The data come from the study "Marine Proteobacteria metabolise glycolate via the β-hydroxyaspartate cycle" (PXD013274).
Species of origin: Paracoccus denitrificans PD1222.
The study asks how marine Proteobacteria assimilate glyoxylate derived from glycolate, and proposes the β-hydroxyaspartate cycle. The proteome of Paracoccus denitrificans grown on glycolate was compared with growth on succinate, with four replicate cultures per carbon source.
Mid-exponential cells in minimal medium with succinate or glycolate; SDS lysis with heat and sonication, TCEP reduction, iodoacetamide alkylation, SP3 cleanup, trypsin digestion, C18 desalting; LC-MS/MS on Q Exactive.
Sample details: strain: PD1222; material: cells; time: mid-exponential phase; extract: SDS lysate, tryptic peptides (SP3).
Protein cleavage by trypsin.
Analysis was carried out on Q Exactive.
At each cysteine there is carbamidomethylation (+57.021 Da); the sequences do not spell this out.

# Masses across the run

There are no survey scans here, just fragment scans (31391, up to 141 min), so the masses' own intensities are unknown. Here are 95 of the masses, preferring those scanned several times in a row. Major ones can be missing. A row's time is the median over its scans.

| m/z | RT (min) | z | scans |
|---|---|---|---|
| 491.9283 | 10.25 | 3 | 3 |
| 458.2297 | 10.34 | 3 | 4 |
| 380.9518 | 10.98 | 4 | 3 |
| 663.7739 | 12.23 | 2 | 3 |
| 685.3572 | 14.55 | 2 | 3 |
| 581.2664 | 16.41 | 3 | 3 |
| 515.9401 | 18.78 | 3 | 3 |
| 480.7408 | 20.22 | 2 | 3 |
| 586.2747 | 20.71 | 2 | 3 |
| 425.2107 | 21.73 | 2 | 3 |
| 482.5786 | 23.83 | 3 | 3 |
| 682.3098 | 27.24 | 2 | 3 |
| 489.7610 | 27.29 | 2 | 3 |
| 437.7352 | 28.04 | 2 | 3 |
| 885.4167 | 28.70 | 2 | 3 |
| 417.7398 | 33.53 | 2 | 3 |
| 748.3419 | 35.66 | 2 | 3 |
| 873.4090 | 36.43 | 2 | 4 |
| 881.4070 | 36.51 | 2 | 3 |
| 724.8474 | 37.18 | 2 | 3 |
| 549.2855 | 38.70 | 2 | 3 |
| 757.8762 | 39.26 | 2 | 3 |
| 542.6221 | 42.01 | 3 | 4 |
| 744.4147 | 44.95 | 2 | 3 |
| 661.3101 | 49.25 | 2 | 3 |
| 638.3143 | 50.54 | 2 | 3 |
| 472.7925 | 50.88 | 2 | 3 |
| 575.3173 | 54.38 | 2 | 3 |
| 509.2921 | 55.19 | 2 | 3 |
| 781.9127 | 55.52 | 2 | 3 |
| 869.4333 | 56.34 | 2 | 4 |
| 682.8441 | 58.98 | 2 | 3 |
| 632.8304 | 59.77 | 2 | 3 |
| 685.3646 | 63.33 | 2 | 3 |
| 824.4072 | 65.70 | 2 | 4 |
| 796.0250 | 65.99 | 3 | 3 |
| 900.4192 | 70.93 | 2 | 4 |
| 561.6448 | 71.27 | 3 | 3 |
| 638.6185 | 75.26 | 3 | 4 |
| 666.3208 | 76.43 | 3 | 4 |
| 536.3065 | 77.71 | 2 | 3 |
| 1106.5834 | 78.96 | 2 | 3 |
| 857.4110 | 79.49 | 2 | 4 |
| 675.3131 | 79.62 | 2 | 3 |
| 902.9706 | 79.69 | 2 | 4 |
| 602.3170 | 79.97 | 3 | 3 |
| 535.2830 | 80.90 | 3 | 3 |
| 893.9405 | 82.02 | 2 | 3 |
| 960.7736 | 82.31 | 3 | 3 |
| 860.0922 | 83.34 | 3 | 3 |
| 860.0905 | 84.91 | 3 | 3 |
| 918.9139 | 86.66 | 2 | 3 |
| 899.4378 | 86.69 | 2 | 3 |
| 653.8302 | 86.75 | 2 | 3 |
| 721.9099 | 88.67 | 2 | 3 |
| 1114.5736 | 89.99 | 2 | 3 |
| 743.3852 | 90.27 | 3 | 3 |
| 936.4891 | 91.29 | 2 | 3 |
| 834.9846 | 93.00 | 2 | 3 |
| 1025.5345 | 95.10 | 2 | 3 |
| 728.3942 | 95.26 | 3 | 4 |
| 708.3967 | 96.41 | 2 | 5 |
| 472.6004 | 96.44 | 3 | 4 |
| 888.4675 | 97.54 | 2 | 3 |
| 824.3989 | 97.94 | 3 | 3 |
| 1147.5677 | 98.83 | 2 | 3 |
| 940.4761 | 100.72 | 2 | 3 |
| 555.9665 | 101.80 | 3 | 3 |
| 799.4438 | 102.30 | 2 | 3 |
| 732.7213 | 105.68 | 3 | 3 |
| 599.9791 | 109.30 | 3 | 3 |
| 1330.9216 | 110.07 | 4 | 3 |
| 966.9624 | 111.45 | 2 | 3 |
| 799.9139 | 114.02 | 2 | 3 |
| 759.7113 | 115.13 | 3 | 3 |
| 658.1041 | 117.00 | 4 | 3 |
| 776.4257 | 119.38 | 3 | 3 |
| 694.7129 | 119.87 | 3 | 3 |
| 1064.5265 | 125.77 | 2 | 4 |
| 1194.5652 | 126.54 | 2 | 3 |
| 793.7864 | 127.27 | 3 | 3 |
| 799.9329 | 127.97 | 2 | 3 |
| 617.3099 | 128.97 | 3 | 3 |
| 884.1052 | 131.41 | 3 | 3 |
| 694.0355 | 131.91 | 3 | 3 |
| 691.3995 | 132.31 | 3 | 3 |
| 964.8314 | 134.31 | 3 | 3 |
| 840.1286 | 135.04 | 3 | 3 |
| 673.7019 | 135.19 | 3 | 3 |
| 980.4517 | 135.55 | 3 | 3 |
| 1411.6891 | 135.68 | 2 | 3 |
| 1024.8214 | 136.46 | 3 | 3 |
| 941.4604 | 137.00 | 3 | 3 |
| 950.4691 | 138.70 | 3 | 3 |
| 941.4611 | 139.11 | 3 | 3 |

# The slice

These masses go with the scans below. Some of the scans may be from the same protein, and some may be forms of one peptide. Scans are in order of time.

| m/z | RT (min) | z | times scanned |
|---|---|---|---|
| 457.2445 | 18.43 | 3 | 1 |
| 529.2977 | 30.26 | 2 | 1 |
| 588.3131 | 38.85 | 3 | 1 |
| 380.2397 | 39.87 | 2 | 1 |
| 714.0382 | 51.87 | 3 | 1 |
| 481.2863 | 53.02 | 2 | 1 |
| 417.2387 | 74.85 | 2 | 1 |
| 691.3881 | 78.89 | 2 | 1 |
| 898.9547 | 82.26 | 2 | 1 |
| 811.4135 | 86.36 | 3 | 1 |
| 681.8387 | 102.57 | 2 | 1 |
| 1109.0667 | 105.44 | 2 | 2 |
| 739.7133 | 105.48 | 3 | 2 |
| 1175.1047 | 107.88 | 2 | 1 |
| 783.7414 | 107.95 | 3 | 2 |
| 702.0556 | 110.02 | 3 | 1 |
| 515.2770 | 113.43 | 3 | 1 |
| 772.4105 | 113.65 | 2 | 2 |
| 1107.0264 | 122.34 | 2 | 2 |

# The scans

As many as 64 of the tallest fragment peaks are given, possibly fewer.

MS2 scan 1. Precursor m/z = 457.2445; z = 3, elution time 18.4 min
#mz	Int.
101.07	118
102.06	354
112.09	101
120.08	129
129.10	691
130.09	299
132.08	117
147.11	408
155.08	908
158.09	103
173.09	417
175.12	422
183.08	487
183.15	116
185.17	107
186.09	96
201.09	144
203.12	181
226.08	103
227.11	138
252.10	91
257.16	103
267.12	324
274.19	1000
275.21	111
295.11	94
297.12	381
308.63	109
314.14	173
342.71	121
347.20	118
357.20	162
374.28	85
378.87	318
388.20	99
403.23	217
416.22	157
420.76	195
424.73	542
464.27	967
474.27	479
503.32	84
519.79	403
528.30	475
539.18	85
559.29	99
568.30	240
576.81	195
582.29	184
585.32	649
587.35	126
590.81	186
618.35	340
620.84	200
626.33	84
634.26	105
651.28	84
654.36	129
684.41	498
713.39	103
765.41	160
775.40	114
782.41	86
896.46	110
Candidates: {"EANQSRPLAEVR": "99%"}
From: Glutamate--tRNA ligase 1 (gltX1, A1B0F1)
Assigned peaks: 175.12 [y1], 274.19 [y2], 403.23 [y3], 474.27 [y4], 587.35 [y5], 684.41 [y6], 342.71 [y6++], 420.76 [y7++], 464.27 [y8++], 528.30 [y9++], 585.32 [y10++], 620.84 [y11++], 201.09 [b2], 896.46 [b8], 158.09 [y1-NH3], 257.16 [y2-NH3], 519.79 [y9-NH3++], 576.81 [y10-NH3++], 183.08 [b2-H2O], 297.12 [b3-H2O], 102.06 [a1], 173.09 [a2], 186.09 [internal AN], 314.14 [internal ANQ], 101.07 [immonium Q], 112.09 [immonium R-NH3]

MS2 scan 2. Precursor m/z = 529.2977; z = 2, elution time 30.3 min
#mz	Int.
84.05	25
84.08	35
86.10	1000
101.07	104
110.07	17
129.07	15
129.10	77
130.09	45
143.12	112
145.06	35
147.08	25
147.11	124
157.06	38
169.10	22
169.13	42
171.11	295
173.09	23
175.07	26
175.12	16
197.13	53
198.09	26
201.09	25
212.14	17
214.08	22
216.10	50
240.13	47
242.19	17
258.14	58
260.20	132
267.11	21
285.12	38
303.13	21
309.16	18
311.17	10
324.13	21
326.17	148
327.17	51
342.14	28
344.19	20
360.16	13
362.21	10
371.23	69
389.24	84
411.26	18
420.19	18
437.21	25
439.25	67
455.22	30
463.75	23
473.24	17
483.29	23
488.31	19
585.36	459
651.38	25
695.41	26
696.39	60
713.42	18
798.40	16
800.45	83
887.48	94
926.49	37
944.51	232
Candidates: {"LGSSQPVELK": "99%"}
From: Glutamate--tRNA ligase 1 (gltX1, A1B0F1)
Assigned peaks: 147.11 [y1], 260.20 [y2], 389.24 [y3], 488.31 [y4], 585.36 [y5], 713.42 [y6], 800.45 [y7], 887.48 [y8], 944.51 [y9], 171.11 [b2], 258.14 [b3], 473.24 [b5], 798.40 [b8], 129.10 [y1-H2O], 130.09 [y1-NH3], 242.19 [y2-H2O], 371.23 [y3-H2O], 695.41 [y6-H2O], 696.39 [y6-NH3], 926.49 [y9-H2O], 463.75 [y9-H2O++], 240.13 [b3-H2O], 327.17 [b4-H2O], 455.22 [b5-H2O], 143.12 [a2], 145.06 [internal GS], 147.08 [internal SS-CO], 157.06 [internal SS-H2O], 169.13 [internal PV-CO], 175.07 [internal SS], 197.13 [internal PV], 198.09 [internal SQ-H2O], 216.10 [internal SQ], 285.12 [internal SSQ-H2O], 303.13 [internal SSQ], 326.17 [internal PVE], 439.25 [internal PVEL], 84.05 [immonium E-H2O], 84.08 [immonium K-NH3], 86.10 [immonium L/I], 101.07 [immonium Q]

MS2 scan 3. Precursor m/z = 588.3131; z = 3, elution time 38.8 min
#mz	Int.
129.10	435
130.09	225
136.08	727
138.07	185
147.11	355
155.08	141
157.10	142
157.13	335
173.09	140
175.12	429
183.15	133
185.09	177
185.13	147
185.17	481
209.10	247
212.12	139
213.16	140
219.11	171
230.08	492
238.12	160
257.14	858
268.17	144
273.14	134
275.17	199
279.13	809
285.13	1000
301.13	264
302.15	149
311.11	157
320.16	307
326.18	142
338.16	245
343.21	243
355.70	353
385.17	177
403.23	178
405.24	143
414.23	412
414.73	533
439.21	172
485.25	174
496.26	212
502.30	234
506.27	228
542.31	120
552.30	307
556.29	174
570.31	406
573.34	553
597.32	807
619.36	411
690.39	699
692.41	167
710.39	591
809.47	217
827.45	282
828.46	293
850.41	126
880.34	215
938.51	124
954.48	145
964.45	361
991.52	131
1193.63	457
Candidates: {"HFATLPGTEVHAVQGAK": "99%"}
From: Chaperone NapD (napD, A1BB87)
Assigned peaks: 147.11 [y1], 275.17 [y3], 403.23 [y4], 502.30 [y5], 573.34 [y6], 710.39 [y7], 355.70 [y7++], 809.47 [y8], 405.24 [y8++], 938.51 [y9], 1193.63 [y12], 597.32 [y12++], 285.13 [b2], 570.31 [b5], 954.48 [b9], 129.10 [y1-H2O], 130.09 [y1-NH3], 338.16 [b3-H2O], 439.21 [b4-H2O], 552.30 [b5-H2O], 257.14 [a2], 542.31 [a5], 268.17 [internal LPG], 302.15 [internal FAT-H2O], 320.16 [internal FAT], 385.17 [internal PGTE]
Probable co-eluting peptide: ALYHALYPAR (2+), giving 175.12 [y1], 185.13 [b2], 343.21 [y3], 485.25 [b4], 506.27 [y4], 556.29 [b5], 619.36 [y5], 690.39 [y6], 827.45 [y7]

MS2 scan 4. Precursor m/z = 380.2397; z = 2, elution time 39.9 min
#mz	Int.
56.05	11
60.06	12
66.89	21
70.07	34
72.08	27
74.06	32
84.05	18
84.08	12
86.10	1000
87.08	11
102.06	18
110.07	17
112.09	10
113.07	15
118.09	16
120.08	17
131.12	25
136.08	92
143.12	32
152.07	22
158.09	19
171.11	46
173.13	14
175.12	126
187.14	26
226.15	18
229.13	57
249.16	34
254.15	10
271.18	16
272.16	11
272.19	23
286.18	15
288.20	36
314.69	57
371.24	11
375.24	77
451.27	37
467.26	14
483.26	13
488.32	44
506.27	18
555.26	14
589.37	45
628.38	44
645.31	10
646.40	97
Candidates: {"LGTLSIR": "99%"}
From: Glutamate--tRNA ligase 1 (gltX1, A1B0F1)
Assigned peaks: 175.12 [y1], 288.20 [y2], 375.24 [y3], 488.32 [y4], 589.37 [y5], 171.11 [b2], 272.16 [b3], 158.09 [y1-NH3], 271.18 [y2-NH3], 286.18 [y5-H2O++], 628.38 [y6-H2O], 314.69 [y6-H2O++], 254.15 [b3-H2O], 143.12 [a2], 371.24 [precursor-H2O++], 74.06 [immonium T], 86.10 [immonium L/I], 112.09 [immonium R-NH3]

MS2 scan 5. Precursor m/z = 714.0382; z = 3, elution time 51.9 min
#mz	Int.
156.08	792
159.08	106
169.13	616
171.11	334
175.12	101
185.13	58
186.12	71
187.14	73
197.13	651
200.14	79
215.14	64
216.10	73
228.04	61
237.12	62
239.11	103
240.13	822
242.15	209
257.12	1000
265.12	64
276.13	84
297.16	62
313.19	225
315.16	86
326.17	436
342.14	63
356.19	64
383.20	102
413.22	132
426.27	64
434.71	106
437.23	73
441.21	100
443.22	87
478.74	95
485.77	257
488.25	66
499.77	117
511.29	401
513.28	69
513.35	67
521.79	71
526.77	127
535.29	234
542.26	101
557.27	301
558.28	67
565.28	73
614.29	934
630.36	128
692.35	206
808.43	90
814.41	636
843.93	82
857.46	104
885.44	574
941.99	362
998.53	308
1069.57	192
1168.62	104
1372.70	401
Candidates: {"GTVPVEGKPYNIAVTGGSGVTH": "99%"}
From: Zinc chaperone AztD (aztD, A1B2F4)
Assigned peaks: 156.08 [y1], 257.12 [y2], 356.19 [y3], 413.22 [y4], 557.27 [y6], 614.29 [y7], 814.41 [y9], 885.44 [y10], 443.22 [y10++], 998.53 [y11], 499.77 [y11++], 1372.70 [y14], 843.93 [y17++], 941.99 [y19++], 159.08 [b2], 239.11 [y2-H2O], 240.13 [b3-H2O], 169.13 [internal VP-CO], 171.11 [internal AV], 185.13 [internal IA], 186.12 [internal GK], 197.13 [internal VP], 216.10 [internal TGG], 297.16 [internal EGK-H2O], 315.16 [internal EGK], 326.17 [internal PVE], 383.20 [internal PVEG], 488.25 [internal PYNI], 511.29 [internal PVEGK]

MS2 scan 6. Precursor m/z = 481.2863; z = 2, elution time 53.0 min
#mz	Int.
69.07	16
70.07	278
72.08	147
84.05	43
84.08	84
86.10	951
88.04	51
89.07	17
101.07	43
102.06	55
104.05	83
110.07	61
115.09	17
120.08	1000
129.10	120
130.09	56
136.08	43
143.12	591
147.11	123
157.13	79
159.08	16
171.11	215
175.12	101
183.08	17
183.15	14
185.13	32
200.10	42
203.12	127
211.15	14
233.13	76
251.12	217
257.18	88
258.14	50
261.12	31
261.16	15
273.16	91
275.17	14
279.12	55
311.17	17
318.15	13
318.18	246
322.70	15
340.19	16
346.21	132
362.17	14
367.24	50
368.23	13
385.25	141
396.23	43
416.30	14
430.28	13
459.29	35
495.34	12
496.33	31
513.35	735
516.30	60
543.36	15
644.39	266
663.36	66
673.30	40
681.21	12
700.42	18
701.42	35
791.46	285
Candidates: {"GLFMPLRK": "98%"}
From: Glutamate--tRNA ligase 1 (gltX1, A1B0F1)
Assigned peaks: 147.11 [y1], 416.30 [y3], 513.35 [y4], 257.18 [y4++], 644.39 [y5], 322.70 [y5++], 791.46 [y6], 396.23 [y6++], 171.11 [b2], 318.18 [b3], 129.10 [y1-H2O], 130.09 [y1-NH3], 496.33 [y4-NH3], 143.12 [a2], 183.15 [internal PL-CO], 211.15 [internal PL], 251.12 [internal FM-CO], 261.16 [internal LF], 279.12 [internal FM], 367.24 [internal PLR], 70.07 [immonium P], 84.08 [immonium K-NH3], 86.10 [immonium L/I], 104.05 [immonium M], 120.08 [immonium F]

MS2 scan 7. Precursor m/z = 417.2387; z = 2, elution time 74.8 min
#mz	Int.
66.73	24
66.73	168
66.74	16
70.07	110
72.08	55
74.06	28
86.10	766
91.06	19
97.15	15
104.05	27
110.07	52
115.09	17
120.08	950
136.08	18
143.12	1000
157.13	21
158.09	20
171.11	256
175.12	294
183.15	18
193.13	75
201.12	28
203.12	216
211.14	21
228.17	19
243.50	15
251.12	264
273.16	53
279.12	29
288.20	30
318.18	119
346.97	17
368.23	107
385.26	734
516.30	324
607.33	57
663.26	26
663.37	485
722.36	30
Relative to scan 6, the neutral mass is about 128.10 Da lighter. The peaks in common include that scan's b2 and b3. Shifted by that mass: scan 6's y3 to 288.20 (y2 here), y4 to 385.26 (y3 here), y5 to 516.30 (y4 here), y6 to 663.37 (y5 here).
Candidates: {"GLFMPLR": "99%"}
From: Glutamate--tRNA ligase 1 (gltX1, A1B0F1)
Assigned peaks: 175.12 [y1], 288.20 [y2], 385.26 [y3], 516.30 [y4], 663.37 [y5], 171.11 [b2], 318.18 [b3], 158.09 [y1-NH3], 368.23 [y3-NH3], 143.12 [a2], 183.15 [internal PL-CO], 211.14 [internal PL], 251.12 [internal FM-CO], 279.12 [internal FM], 70.07 [immonium P], 86.10 [immonium L/I], 104.05 [immonium M], 120.08 [immonium F]

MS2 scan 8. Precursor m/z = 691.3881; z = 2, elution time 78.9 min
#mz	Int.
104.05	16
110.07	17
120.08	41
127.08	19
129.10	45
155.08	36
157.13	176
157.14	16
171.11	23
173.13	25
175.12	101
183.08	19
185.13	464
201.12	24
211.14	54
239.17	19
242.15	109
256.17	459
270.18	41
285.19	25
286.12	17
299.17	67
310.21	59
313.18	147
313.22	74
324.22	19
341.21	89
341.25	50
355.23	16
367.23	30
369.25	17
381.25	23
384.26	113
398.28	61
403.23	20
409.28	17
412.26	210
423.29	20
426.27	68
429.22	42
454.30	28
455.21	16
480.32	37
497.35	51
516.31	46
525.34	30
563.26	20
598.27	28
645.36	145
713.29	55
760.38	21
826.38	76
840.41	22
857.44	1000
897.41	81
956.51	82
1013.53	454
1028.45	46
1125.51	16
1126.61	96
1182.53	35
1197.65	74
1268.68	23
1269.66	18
Candidates: {"IAALGVPDELVER": "99%"}
From: Glutamate--tRNA ligase 1 (gltX1, A1B0F1)
Assigned peaks: 175.12 [y1], 403.23 [y3], 516.31 [y4], 645.36 [y5], 760.38 [y6], 857.44 [y7], 429.22 [y7++], 956.51 [y8], 1013.53 [y9], 1126.61 [y10], 1197.65 [y11], 1268.68 [y12], 185.13 [b2], 256.17 [b3], 369.25 [b4], 426.27 [b5], 525.34 [b6], 840.41 [y7-NH3], 157.13 [a2], 341.25 [a4], 398.28 [a5], 497.35 [a6], 242.15 [internal ALG], 367.23 [internal LGVP]

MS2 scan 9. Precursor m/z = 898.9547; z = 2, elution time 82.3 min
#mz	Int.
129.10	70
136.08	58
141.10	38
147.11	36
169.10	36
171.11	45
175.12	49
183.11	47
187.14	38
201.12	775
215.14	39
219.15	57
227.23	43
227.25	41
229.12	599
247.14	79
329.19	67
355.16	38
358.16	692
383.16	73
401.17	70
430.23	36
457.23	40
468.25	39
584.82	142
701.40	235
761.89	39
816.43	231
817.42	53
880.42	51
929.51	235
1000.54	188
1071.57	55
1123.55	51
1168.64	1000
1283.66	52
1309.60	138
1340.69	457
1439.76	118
Candidates: {"DIEVGDPAAIDASLTGPR": "99%"}
From: Zinc chaperone AztD (aztD, A1B2F4)
Assigned peaks: 175.12 [y1], 329.19 [y3], 430.23 [y4], 701.40 [y7], 816.43 [y8], 929.51 [y9], 1000.54 [y10], 1071.57 [y11], 1168.64 [y12], 584.82 [y12++], 1283.66 [y13], 1340.69 [y14], 1439.76 [y15], 229.12 [b2], 358.16 [b3], 457.23 [b4], 201.12 [a2], 141.10 [internal PA-CO], 169.10 [internal PA], 187.14 [internal LT-CO], 215.14 [internal LT], 355.16 [internal DPAA], 401.17 [internal EVGD], 468.25 [internal PAAID]

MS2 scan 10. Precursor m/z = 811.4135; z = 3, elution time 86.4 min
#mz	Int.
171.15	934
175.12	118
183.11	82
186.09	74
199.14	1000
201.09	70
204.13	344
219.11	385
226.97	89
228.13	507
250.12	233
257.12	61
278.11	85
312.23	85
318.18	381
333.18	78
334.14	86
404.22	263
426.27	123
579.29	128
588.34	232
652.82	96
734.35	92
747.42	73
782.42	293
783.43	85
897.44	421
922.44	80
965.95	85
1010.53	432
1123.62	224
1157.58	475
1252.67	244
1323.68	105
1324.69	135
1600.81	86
Candidates: {"VVLNYDQGGYAEILDGHALAEGK": "90%"}
From: Zinc chaperone AztD (aztD, A1B2F4)
Assigned peaks: 204.13 [y2], 333.18 [y3], 404.22 [y4], 588.34 [y6], 782.42 [y8], 897.44 [y9], 1010.53 [y10], 1123.62 [y11], 1252.67 [y12], 1323.68 [y13], 1600.81 [y16], 922.44 [y18++], 199.14 [b2], 312.23 [b3], 426.27 [b4], 171.15 [a2], 186.09 [internal QG], 201.09 [internal AE], 228.13 [internal LN], 250.12 [internal NY-CO], 278.11 [internal NY], 1324.69 [y13 M+1]

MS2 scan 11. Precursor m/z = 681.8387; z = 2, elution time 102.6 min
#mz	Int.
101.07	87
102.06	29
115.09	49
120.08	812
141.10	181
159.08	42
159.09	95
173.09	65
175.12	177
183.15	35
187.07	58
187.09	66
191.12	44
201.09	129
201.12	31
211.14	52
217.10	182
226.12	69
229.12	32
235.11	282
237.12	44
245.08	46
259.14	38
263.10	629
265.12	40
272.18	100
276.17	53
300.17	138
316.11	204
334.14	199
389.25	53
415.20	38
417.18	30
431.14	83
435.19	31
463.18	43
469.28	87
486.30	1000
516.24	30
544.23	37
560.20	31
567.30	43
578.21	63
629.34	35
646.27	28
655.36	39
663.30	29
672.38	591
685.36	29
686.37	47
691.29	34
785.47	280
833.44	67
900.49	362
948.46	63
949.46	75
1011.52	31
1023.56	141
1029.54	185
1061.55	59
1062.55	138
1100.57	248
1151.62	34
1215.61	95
Candidates: {"FDAEDLWPLTR": "99%"}
From: Glutamate--tRNA ligase 1 (gltX1, A1B0F1)
Assigned peaks: 175.12 [y1], 276.17 [y2], 389.25 [y3], 486.30 [y4], 672.38 [y5], 785.47 [y6], 900.49 [y7], 1029.54 [y8], 1100.57 [y9], 1215.61 [y10], 263.10 [b2], 334.14 [b3], 463.18 [b4], 578.21 [b5], 691.29 [b6], 259.14 [y2-NH3], 469.28 [y4-NH3], 655.36 [y5-NH3], 1011.52 [y8-H2O], 560.20 [b5-H2O], 235.11 [a2], 435.19 [a4], 663.30 [a6], 159.08 [internal DA-CO], 173.09 [internal AE-CO], 183.15 [internal PL-CO], 187.07 [internal DA], 201.09 [internal AE], 201.12 [internal DL-CO], 211.14 [internal PL], 229.12 [internal DL], 245.08 [internal ED], 272.18 [internal LW-CO], 300.17 [internal LW], 316.11 [internal DAE], 415.20 [internal DLW], 431.14 [internal DAED], 102.06 [immonium E], 120.08 [immonium F], 159.09 [immonium W]

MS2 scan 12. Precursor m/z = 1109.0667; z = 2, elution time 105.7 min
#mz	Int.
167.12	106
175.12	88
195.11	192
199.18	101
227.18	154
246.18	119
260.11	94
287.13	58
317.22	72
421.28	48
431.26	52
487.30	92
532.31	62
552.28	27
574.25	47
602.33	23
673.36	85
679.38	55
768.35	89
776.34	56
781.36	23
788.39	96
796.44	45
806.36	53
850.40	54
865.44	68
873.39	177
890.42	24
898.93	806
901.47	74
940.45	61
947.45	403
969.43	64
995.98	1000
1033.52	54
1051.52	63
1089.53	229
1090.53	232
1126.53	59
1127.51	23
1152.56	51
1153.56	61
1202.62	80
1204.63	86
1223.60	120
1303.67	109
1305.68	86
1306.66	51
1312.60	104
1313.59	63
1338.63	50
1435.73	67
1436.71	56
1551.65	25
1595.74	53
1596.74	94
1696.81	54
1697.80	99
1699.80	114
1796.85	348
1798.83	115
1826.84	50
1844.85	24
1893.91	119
Candidates: {"LLPPPPYTDATWGEFTNAVK": "99%"}
From: Glutamate--tRNA ligase 1 (gltX1, A1B0F1)
Assigned peaks: 246.18 [y2], 317.22 [y3], 431.26 [y4], 532.31 [y5], 679.38 [y6], 865.44 [y8], 1051.52 [y9], 1152.56 [y10], 1223.60 [y11], 1338.63 [y12], 1699.80 [y15], 850.40 [y15++], 1796.85 [y16], 898.93 [y16++], 1893.91 [y17], 947.45 [y17++], 995.98 [y18++], 227.18 [b2], 421.28 [b4], 1033.52 [y9-H2O], 890.42 [y16-NH3++], 199.18 [a2], 167.12 [internal PP-CO], 195.11 [internal PP], 287.13 [internal TNA], 552.28 [internal PPPPY], 574.25 [internal PPYTD], 1153.56 [y10 M+1]
Probable co-eluting peptide: AMGMETCMTLGMLDADQALR (2+), giving 175.12 [y1], 260.11 [b3], 487.30 [y4], 602.33 [y5], 673.36 [y6], 788.39 [y7], 901.47 [y8], 1089.53 [y10], 1202.62 [y11], 1303.67 [y12]

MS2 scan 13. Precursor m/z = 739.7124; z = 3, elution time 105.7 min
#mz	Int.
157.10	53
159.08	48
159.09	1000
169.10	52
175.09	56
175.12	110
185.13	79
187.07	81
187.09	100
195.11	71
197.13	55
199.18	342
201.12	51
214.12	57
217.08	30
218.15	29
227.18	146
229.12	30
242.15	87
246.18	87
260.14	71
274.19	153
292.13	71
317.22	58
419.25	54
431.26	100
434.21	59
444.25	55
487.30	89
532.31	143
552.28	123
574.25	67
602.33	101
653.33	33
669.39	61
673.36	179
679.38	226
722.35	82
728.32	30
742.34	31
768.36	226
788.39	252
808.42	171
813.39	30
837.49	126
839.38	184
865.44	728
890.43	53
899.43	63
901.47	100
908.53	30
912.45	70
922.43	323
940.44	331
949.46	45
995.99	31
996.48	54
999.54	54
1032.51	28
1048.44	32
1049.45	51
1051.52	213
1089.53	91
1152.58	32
Same neutral mass as scan 12, in a different charge state and at about the same time. Shared peaks include scan 12's y3, y4, y5, y6, y8, y9, y10 and y18++.
Candidates: {"LLPPPPYTDATWGEFTNAVK": "99%"}
From: Glutamate--tRNA ligase 1 (gltX1, A1B0F1)
Assigned peaks: 246.18 [y2], 317.22 [y3], 431.26 [y4], 532.31 [y5], 679.38 [y6], 808.42 [y7], 865.44 [y8], 1051.52 [y9], 1152.58 [y10], 995.99 [y18++], 227.18 [b2], 199.18 [a2], 187.07 [internal DA], 195.11 [internal PP], 217.08 [internal TD], 434.21 [internal FTNA], 552.28 [internal PPPPY], 574.25 [internal PPYTD], 653.33 [internal PPPPYT], 159.09 [immonium W], 996.48 [y18++ M+1]
Probable co-eluting peptide: AMGMETCMTLGMLDADQALR (3+), giving 175.12 [y1], 487.30 [y4], 602.33 [y5], 673.36 [y6], 788.39 [y7], 901.47 [y8], 1032.51 [y9], 1089.53 [y10]

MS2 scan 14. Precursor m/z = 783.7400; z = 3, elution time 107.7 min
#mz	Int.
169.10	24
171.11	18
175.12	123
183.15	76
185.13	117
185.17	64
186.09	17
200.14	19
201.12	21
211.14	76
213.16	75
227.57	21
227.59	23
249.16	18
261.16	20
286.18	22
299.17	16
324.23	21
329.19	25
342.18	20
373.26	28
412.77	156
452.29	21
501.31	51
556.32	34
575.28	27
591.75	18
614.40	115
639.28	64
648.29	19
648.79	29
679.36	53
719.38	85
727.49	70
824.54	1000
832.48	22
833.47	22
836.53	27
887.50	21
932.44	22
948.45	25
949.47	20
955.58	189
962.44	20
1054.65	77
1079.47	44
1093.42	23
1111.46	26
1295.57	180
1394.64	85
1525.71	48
Candidates: {"ALTGQAHGPDMSEVMPLLQVVR": "99%"}
From: Glutamate--tRNA ligase 1 (gltX1, A1B0F1)
Assigned peaks: 175.12 [y1], 373.26 [y3], 501.31 [y4], 614.40 [y5], 727.49 [y6], 824.54 [y7], 412.77 [y7++], 955.58 [y8], 1054.65 [y9], 185.13 [b2], 286.18 [b3], 679.36 [b7], 948.45 [b10], 1295.57 [b13], 648.29 [b13++], 1394.64 [b14], 639.28 [b13-H2O++], 183.15 [internal PL-CO], 186.09 [internal GQ], 211.14 [internal PL], 324.23 [internal PLL], 342.18 [internal MPL], 452.29 [internal PLLQ], 648.79 [b13++ M+1]

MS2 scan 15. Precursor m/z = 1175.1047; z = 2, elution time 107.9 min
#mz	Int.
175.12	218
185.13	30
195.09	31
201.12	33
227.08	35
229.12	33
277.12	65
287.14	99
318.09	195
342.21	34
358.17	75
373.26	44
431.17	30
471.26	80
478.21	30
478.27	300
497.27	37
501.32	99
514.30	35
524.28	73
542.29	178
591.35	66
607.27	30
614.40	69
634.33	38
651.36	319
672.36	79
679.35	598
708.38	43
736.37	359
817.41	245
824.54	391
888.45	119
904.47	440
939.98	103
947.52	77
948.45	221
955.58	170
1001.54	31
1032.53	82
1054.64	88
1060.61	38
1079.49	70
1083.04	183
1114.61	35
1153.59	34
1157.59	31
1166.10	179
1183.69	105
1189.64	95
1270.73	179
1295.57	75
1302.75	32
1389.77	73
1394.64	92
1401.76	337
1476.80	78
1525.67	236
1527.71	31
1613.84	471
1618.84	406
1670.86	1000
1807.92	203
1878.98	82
Same neutral mass as scan 14, in a different charge state and at about the same time. The peaks in common include scan 14's b14, y1, y3, y4, y5, y7, y8 and y9.
Candidates: {"ALTGQAHGPDMSEVMPLLQVVR": "99%"}
From: Glutamate--tRNA ligase 1 (gltX1, A1B0F1)
Assigned peaks: 175.12 [y1], 373.26 [y3], 501.32 [y4], 614.40 [y5], 824.54 [y7], 955.58 [y8], 1054.64 [y9], 1183.69 [y10], 1270.73 [y11], 1401.76 [y12], 1613.84 [y14], 1670.86 [y15], 1807.92 [y16], 904.47 [y16++], 1878.98 [y17], 939.98 [y17++], 1032.53 [y19++], 1083.04 [y20++], 185.13 [b2], 471.26 [b5], 542.29 [b6], 679.35 [b7], 736.37 [b8], 948.45 [b10], 1079.49 [b11], 1295.57 [b13], 1394.64 [b14], 1525.67 [b15], 524.28 [b6-H2O], 514.30 [a6], 651.36 [a7], 708.38 [a8], 1166.10 [precursor-H2O++], 195.09 [internal HG], 201.12 [internal EV-CO], 229.12 [internal EV], 287.14 [internal TGQ], 358.17 [internal TGQA]

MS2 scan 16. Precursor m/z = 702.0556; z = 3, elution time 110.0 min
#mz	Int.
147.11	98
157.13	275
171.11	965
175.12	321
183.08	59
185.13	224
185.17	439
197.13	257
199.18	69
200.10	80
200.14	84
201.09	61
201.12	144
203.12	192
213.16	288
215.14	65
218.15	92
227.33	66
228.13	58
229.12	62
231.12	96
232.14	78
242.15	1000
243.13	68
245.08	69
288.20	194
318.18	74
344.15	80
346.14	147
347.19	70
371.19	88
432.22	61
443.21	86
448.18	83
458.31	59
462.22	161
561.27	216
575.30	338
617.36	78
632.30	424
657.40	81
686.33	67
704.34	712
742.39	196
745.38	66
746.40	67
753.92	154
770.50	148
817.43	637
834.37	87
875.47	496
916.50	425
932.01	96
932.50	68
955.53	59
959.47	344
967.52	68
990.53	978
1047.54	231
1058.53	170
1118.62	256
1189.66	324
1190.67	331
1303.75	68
Candidates: {"GLALGADGFIAKPFELSELR": "99%"}
From: Response regulator receiver protein (Pden_4555, A1BAS4)
Assigned peaks: 175.12 [y1], 288.20 [y2], 617.36 [y5], 990.53 [y8], 1118.62 [y9], 1189.66 [y10], 753.92 [y13++], 875.47 [y16++], 932.01 [y17++], 967.52 [y18++], 171.11 [b2], 242.15 [b3], 318.18 [internal GFI], 1190.67 [y10 M+1]
Probable co-eluting peptide: IVSTSQEVDVMVLEIDEAK (3+), giving 147.11 [y1], 213.16 [b2], 218.15 [y2], 347.19 [y3], 462.22 [y4], 575.30 [y5], 704.34 [y6], 745.38 [b7], 817.43 [y7], 916.50 [y8], 959.47 [b9], 1047.54 [y9], 1058.53 [b10]

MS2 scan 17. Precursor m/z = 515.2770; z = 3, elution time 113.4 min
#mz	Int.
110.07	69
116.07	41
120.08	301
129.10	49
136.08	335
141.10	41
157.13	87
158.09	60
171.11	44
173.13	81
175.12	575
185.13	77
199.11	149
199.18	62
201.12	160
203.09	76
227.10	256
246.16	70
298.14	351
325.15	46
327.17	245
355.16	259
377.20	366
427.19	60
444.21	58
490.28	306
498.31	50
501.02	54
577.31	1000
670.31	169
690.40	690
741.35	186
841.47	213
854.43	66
Candidates: {"ESGVAPEALLSLMAR": "99%"}
From: Glutamate--tRNA ligase 1 (gltX1, A1B0F1)
Assigned peaks: 175.12 [y1], 246.16 [y2], 377.20 [y3], 490.28 [y4], 577.31 [y5], 690.40 [y6], 444.21 [b5], 670.31 [b7], 741.35 [b8], 854.43 [b9], 158.09 [y1-NH3], 355.16 [b4-H2O], 157.13 [internal AL-CO], 171.11 [internal VA], 173.13 [internal LS-CO], 185.13 [internal AL], 199.11 [internal PE-CO], 201.12 [internal LS], 203.09 [internal MA], 227.10 [internal PE], 298.14 [internal APE]

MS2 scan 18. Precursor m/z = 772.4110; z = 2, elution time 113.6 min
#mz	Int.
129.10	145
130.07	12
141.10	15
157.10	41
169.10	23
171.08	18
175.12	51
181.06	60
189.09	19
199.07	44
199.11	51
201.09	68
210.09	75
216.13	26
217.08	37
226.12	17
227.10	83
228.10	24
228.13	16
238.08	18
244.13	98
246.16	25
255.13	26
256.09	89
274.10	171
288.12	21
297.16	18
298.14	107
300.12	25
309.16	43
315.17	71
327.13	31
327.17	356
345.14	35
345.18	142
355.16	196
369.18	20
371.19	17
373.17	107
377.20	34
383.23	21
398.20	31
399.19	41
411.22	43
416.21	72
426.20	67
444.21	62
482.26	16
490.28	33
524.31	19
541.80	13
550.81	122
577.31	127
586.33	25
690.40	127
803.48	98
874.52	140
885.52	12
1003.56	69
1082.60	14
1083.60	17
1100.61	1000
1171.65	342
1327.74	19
Same neutral mass as scan 17, in a different charge state and at about the same time. Shared peaks include scan 17's b5, y1, y2, y3, y4, y5 and y6.
Candidates: {"ESGVAPEALLSLMAR": "99%"}
From: Glutamate--tRNA ligase 1 (gltX1, A1B0F1)
Assigned peaks: 175.12 [y1], 246.16 [y2], 377.20 [y3], 490.28 [y4], 577.31 [y5], 690.40 [y6], 803.48 [y7], 874.52 [y8], 1003.56 [y9], 1100.61 [y10], 550.81 [y10++], 1171.65 [y11], 586.33 [y11++], 1327.74 [y13], 217.08 [b2], 274.10 [b3], 373.17 [b4], 444.21 [b5], 1082.60 [y10-H2O], 541.80 [y10-H2O++], 199.07 [b2-H2O], 256.09 [b3-H2O], 355.16 [b4-H2O], 426.20 [b5-H2O], 189.09 [a2], 345.18 [a4], 416.21 [a5], 129.10 [internal GV-CO], 141.10 [internal AP-CO], 157.10 [internal GV], 169.10 [internal AP], 199.11 [internal PE-CO], 201.09 [internal EA], 226.12 [internal SGV-H2O], 227.10 [internal PE], 228.13 [internal GVA], 244.13 [internal SGV], 298.14 [internal APE], 315.17 [internal SGVA], 369.18 [internal APEA], 411.22 [internal PEAL], 524.31 [internal PEALL], 1083.60 [y10-H2O M+1]

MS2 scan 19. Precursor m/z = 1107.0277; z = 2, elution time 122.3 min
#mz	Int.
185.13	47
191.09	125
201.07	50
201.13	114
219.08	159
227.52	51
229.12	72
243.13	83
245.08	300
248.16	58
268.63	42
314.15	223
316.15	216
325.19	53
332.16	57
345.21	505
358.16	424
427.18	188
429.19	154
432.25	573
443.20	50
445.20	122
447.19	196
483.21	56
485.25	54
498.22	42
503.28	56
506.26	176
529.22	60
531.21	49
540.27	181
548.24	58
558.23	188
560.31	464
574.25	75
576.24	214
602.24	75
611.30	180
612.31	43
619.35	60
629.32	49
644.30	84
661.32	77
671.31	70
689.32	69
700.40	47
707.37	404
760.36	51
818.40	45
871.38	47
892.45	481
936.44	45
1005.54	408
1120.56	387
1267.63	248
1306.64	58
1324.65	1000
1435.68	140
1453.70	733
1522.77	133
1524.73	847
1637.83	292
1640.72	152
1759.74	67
Candidates: {"MSLDELAEGFDLGQFGASPTK": "99%"}
From: Glutamate--tRNA ligase 1 (gltX1, A1B0F1)
Assigned peaks: 248.16 [y2], 345.21 [y3], 432.25 [y4], 503.28 [y5], 560.31 [y6], 707.37 [y7], 892.45 [y9], 1005.54 [y10], 1120.56 [y11], 1267.63 [y12], 1324.65 [y13], 1453.70 [y14], 1524.73 [y15], 1637.83 [y16], 219.08 [b2], 332.16 [b3], 447.19 [b4], 576.24 [b5], 689.32 [b6], 760.36 [b7], 818.40 [y8-NH3], 1306.64 [y13-H2O], 1435.68 [y14-H2O], 201.07 [b2-H2O], 314.15 [b3-H2O], 558.23 [b5-H2O], 671.31 [b6-H2O], 871.38 [b8-H2O], 191.09 [a2], 548.24 [a5], 661.32 [a6], 185.13 [internal LA], 201.13 [internal SL], 229.12 [internal LD], 243.13 [internal EL], 245.08 [internal DE], 316.15 [internal SLD], 358.16 [internal LDE], 445.20 [internal SLDE]

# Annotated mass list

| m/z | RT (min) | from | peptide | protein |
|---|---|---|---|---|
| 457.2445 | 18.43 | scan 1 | EANQSRPLAEVR | gltX1 |
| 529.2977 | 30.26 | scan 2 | LGSSQPVELK | gltX1 |
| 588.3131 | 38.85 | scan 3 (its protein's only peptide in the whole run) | HFATLPGTEVHAVQGAK | napD (rests on one peptide) |
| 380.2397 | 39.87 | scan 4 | LGTLSIR | gltX1 |
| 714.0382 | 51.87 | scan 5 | GTVPVEGKPYNIAVTGGSGVTH | aztD |
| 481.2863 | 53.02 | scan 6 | GLFMPLRK | gltX1 |
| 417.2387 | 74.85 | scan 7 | GLFMPLR | gltX1 |
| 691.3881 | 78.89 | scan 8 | IAALGVPDELVER | gltX1 |
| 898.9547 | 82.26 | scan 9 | DIEVGDPAAIDASLTGPR | aztD |
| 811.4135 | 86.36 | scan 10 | VVLNYDQGGYAEILDGHALAEGK | aztD |
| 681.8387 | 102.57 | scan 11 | FDAEDLWPLTR | gltX1 |
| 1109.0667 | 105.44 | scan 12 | LLPPPPYTDATWGEFTNAVK | gltX1 |
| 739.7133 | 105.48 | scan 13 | LLPPPPYTDATWGEFTNAVK | gltX1 |
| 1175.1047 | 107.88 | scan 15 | ALTGQAHGPDMSEVMPLLQVVR | gltX1 |
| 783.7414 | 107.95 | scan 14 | ALTGQAHGPDMSEVMPLLQVVR | gltX1 |
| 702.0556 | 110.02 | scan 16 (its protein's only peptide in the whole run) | GLALGADGFIAKPFELSELR | Response regulator receiver protein (A1BAS4) (rests on one peptide) |
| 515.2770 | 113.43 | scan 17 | ESGVAPEALLSLMAR | gltX1 |
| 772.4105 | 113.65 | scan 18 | ESGVAPEALLSLMAR | gltX1 |
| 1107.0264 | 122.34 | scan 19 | MSLDELAEGFDLGQFGASPTK | gltX1 |

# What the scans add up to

- Scans 1, 2, 4, 6, 7, 8, 11, 12, 13, 14, 15, 17, 18 and 19: 11 peptides of Glutamate--tRNA ligase 1 (gltX1, A1B0F1). These scans cover residues 244-250, 254-322, 325-337, 381-400 and 409-438 of its 441 residues.
- Scans 5, 9 and 10: 3 peptides of Zinc chaperone AztD (aztD, A1B2F4). These scans cover residues 104-121, 132-154 and 387-408 of its 408 residues.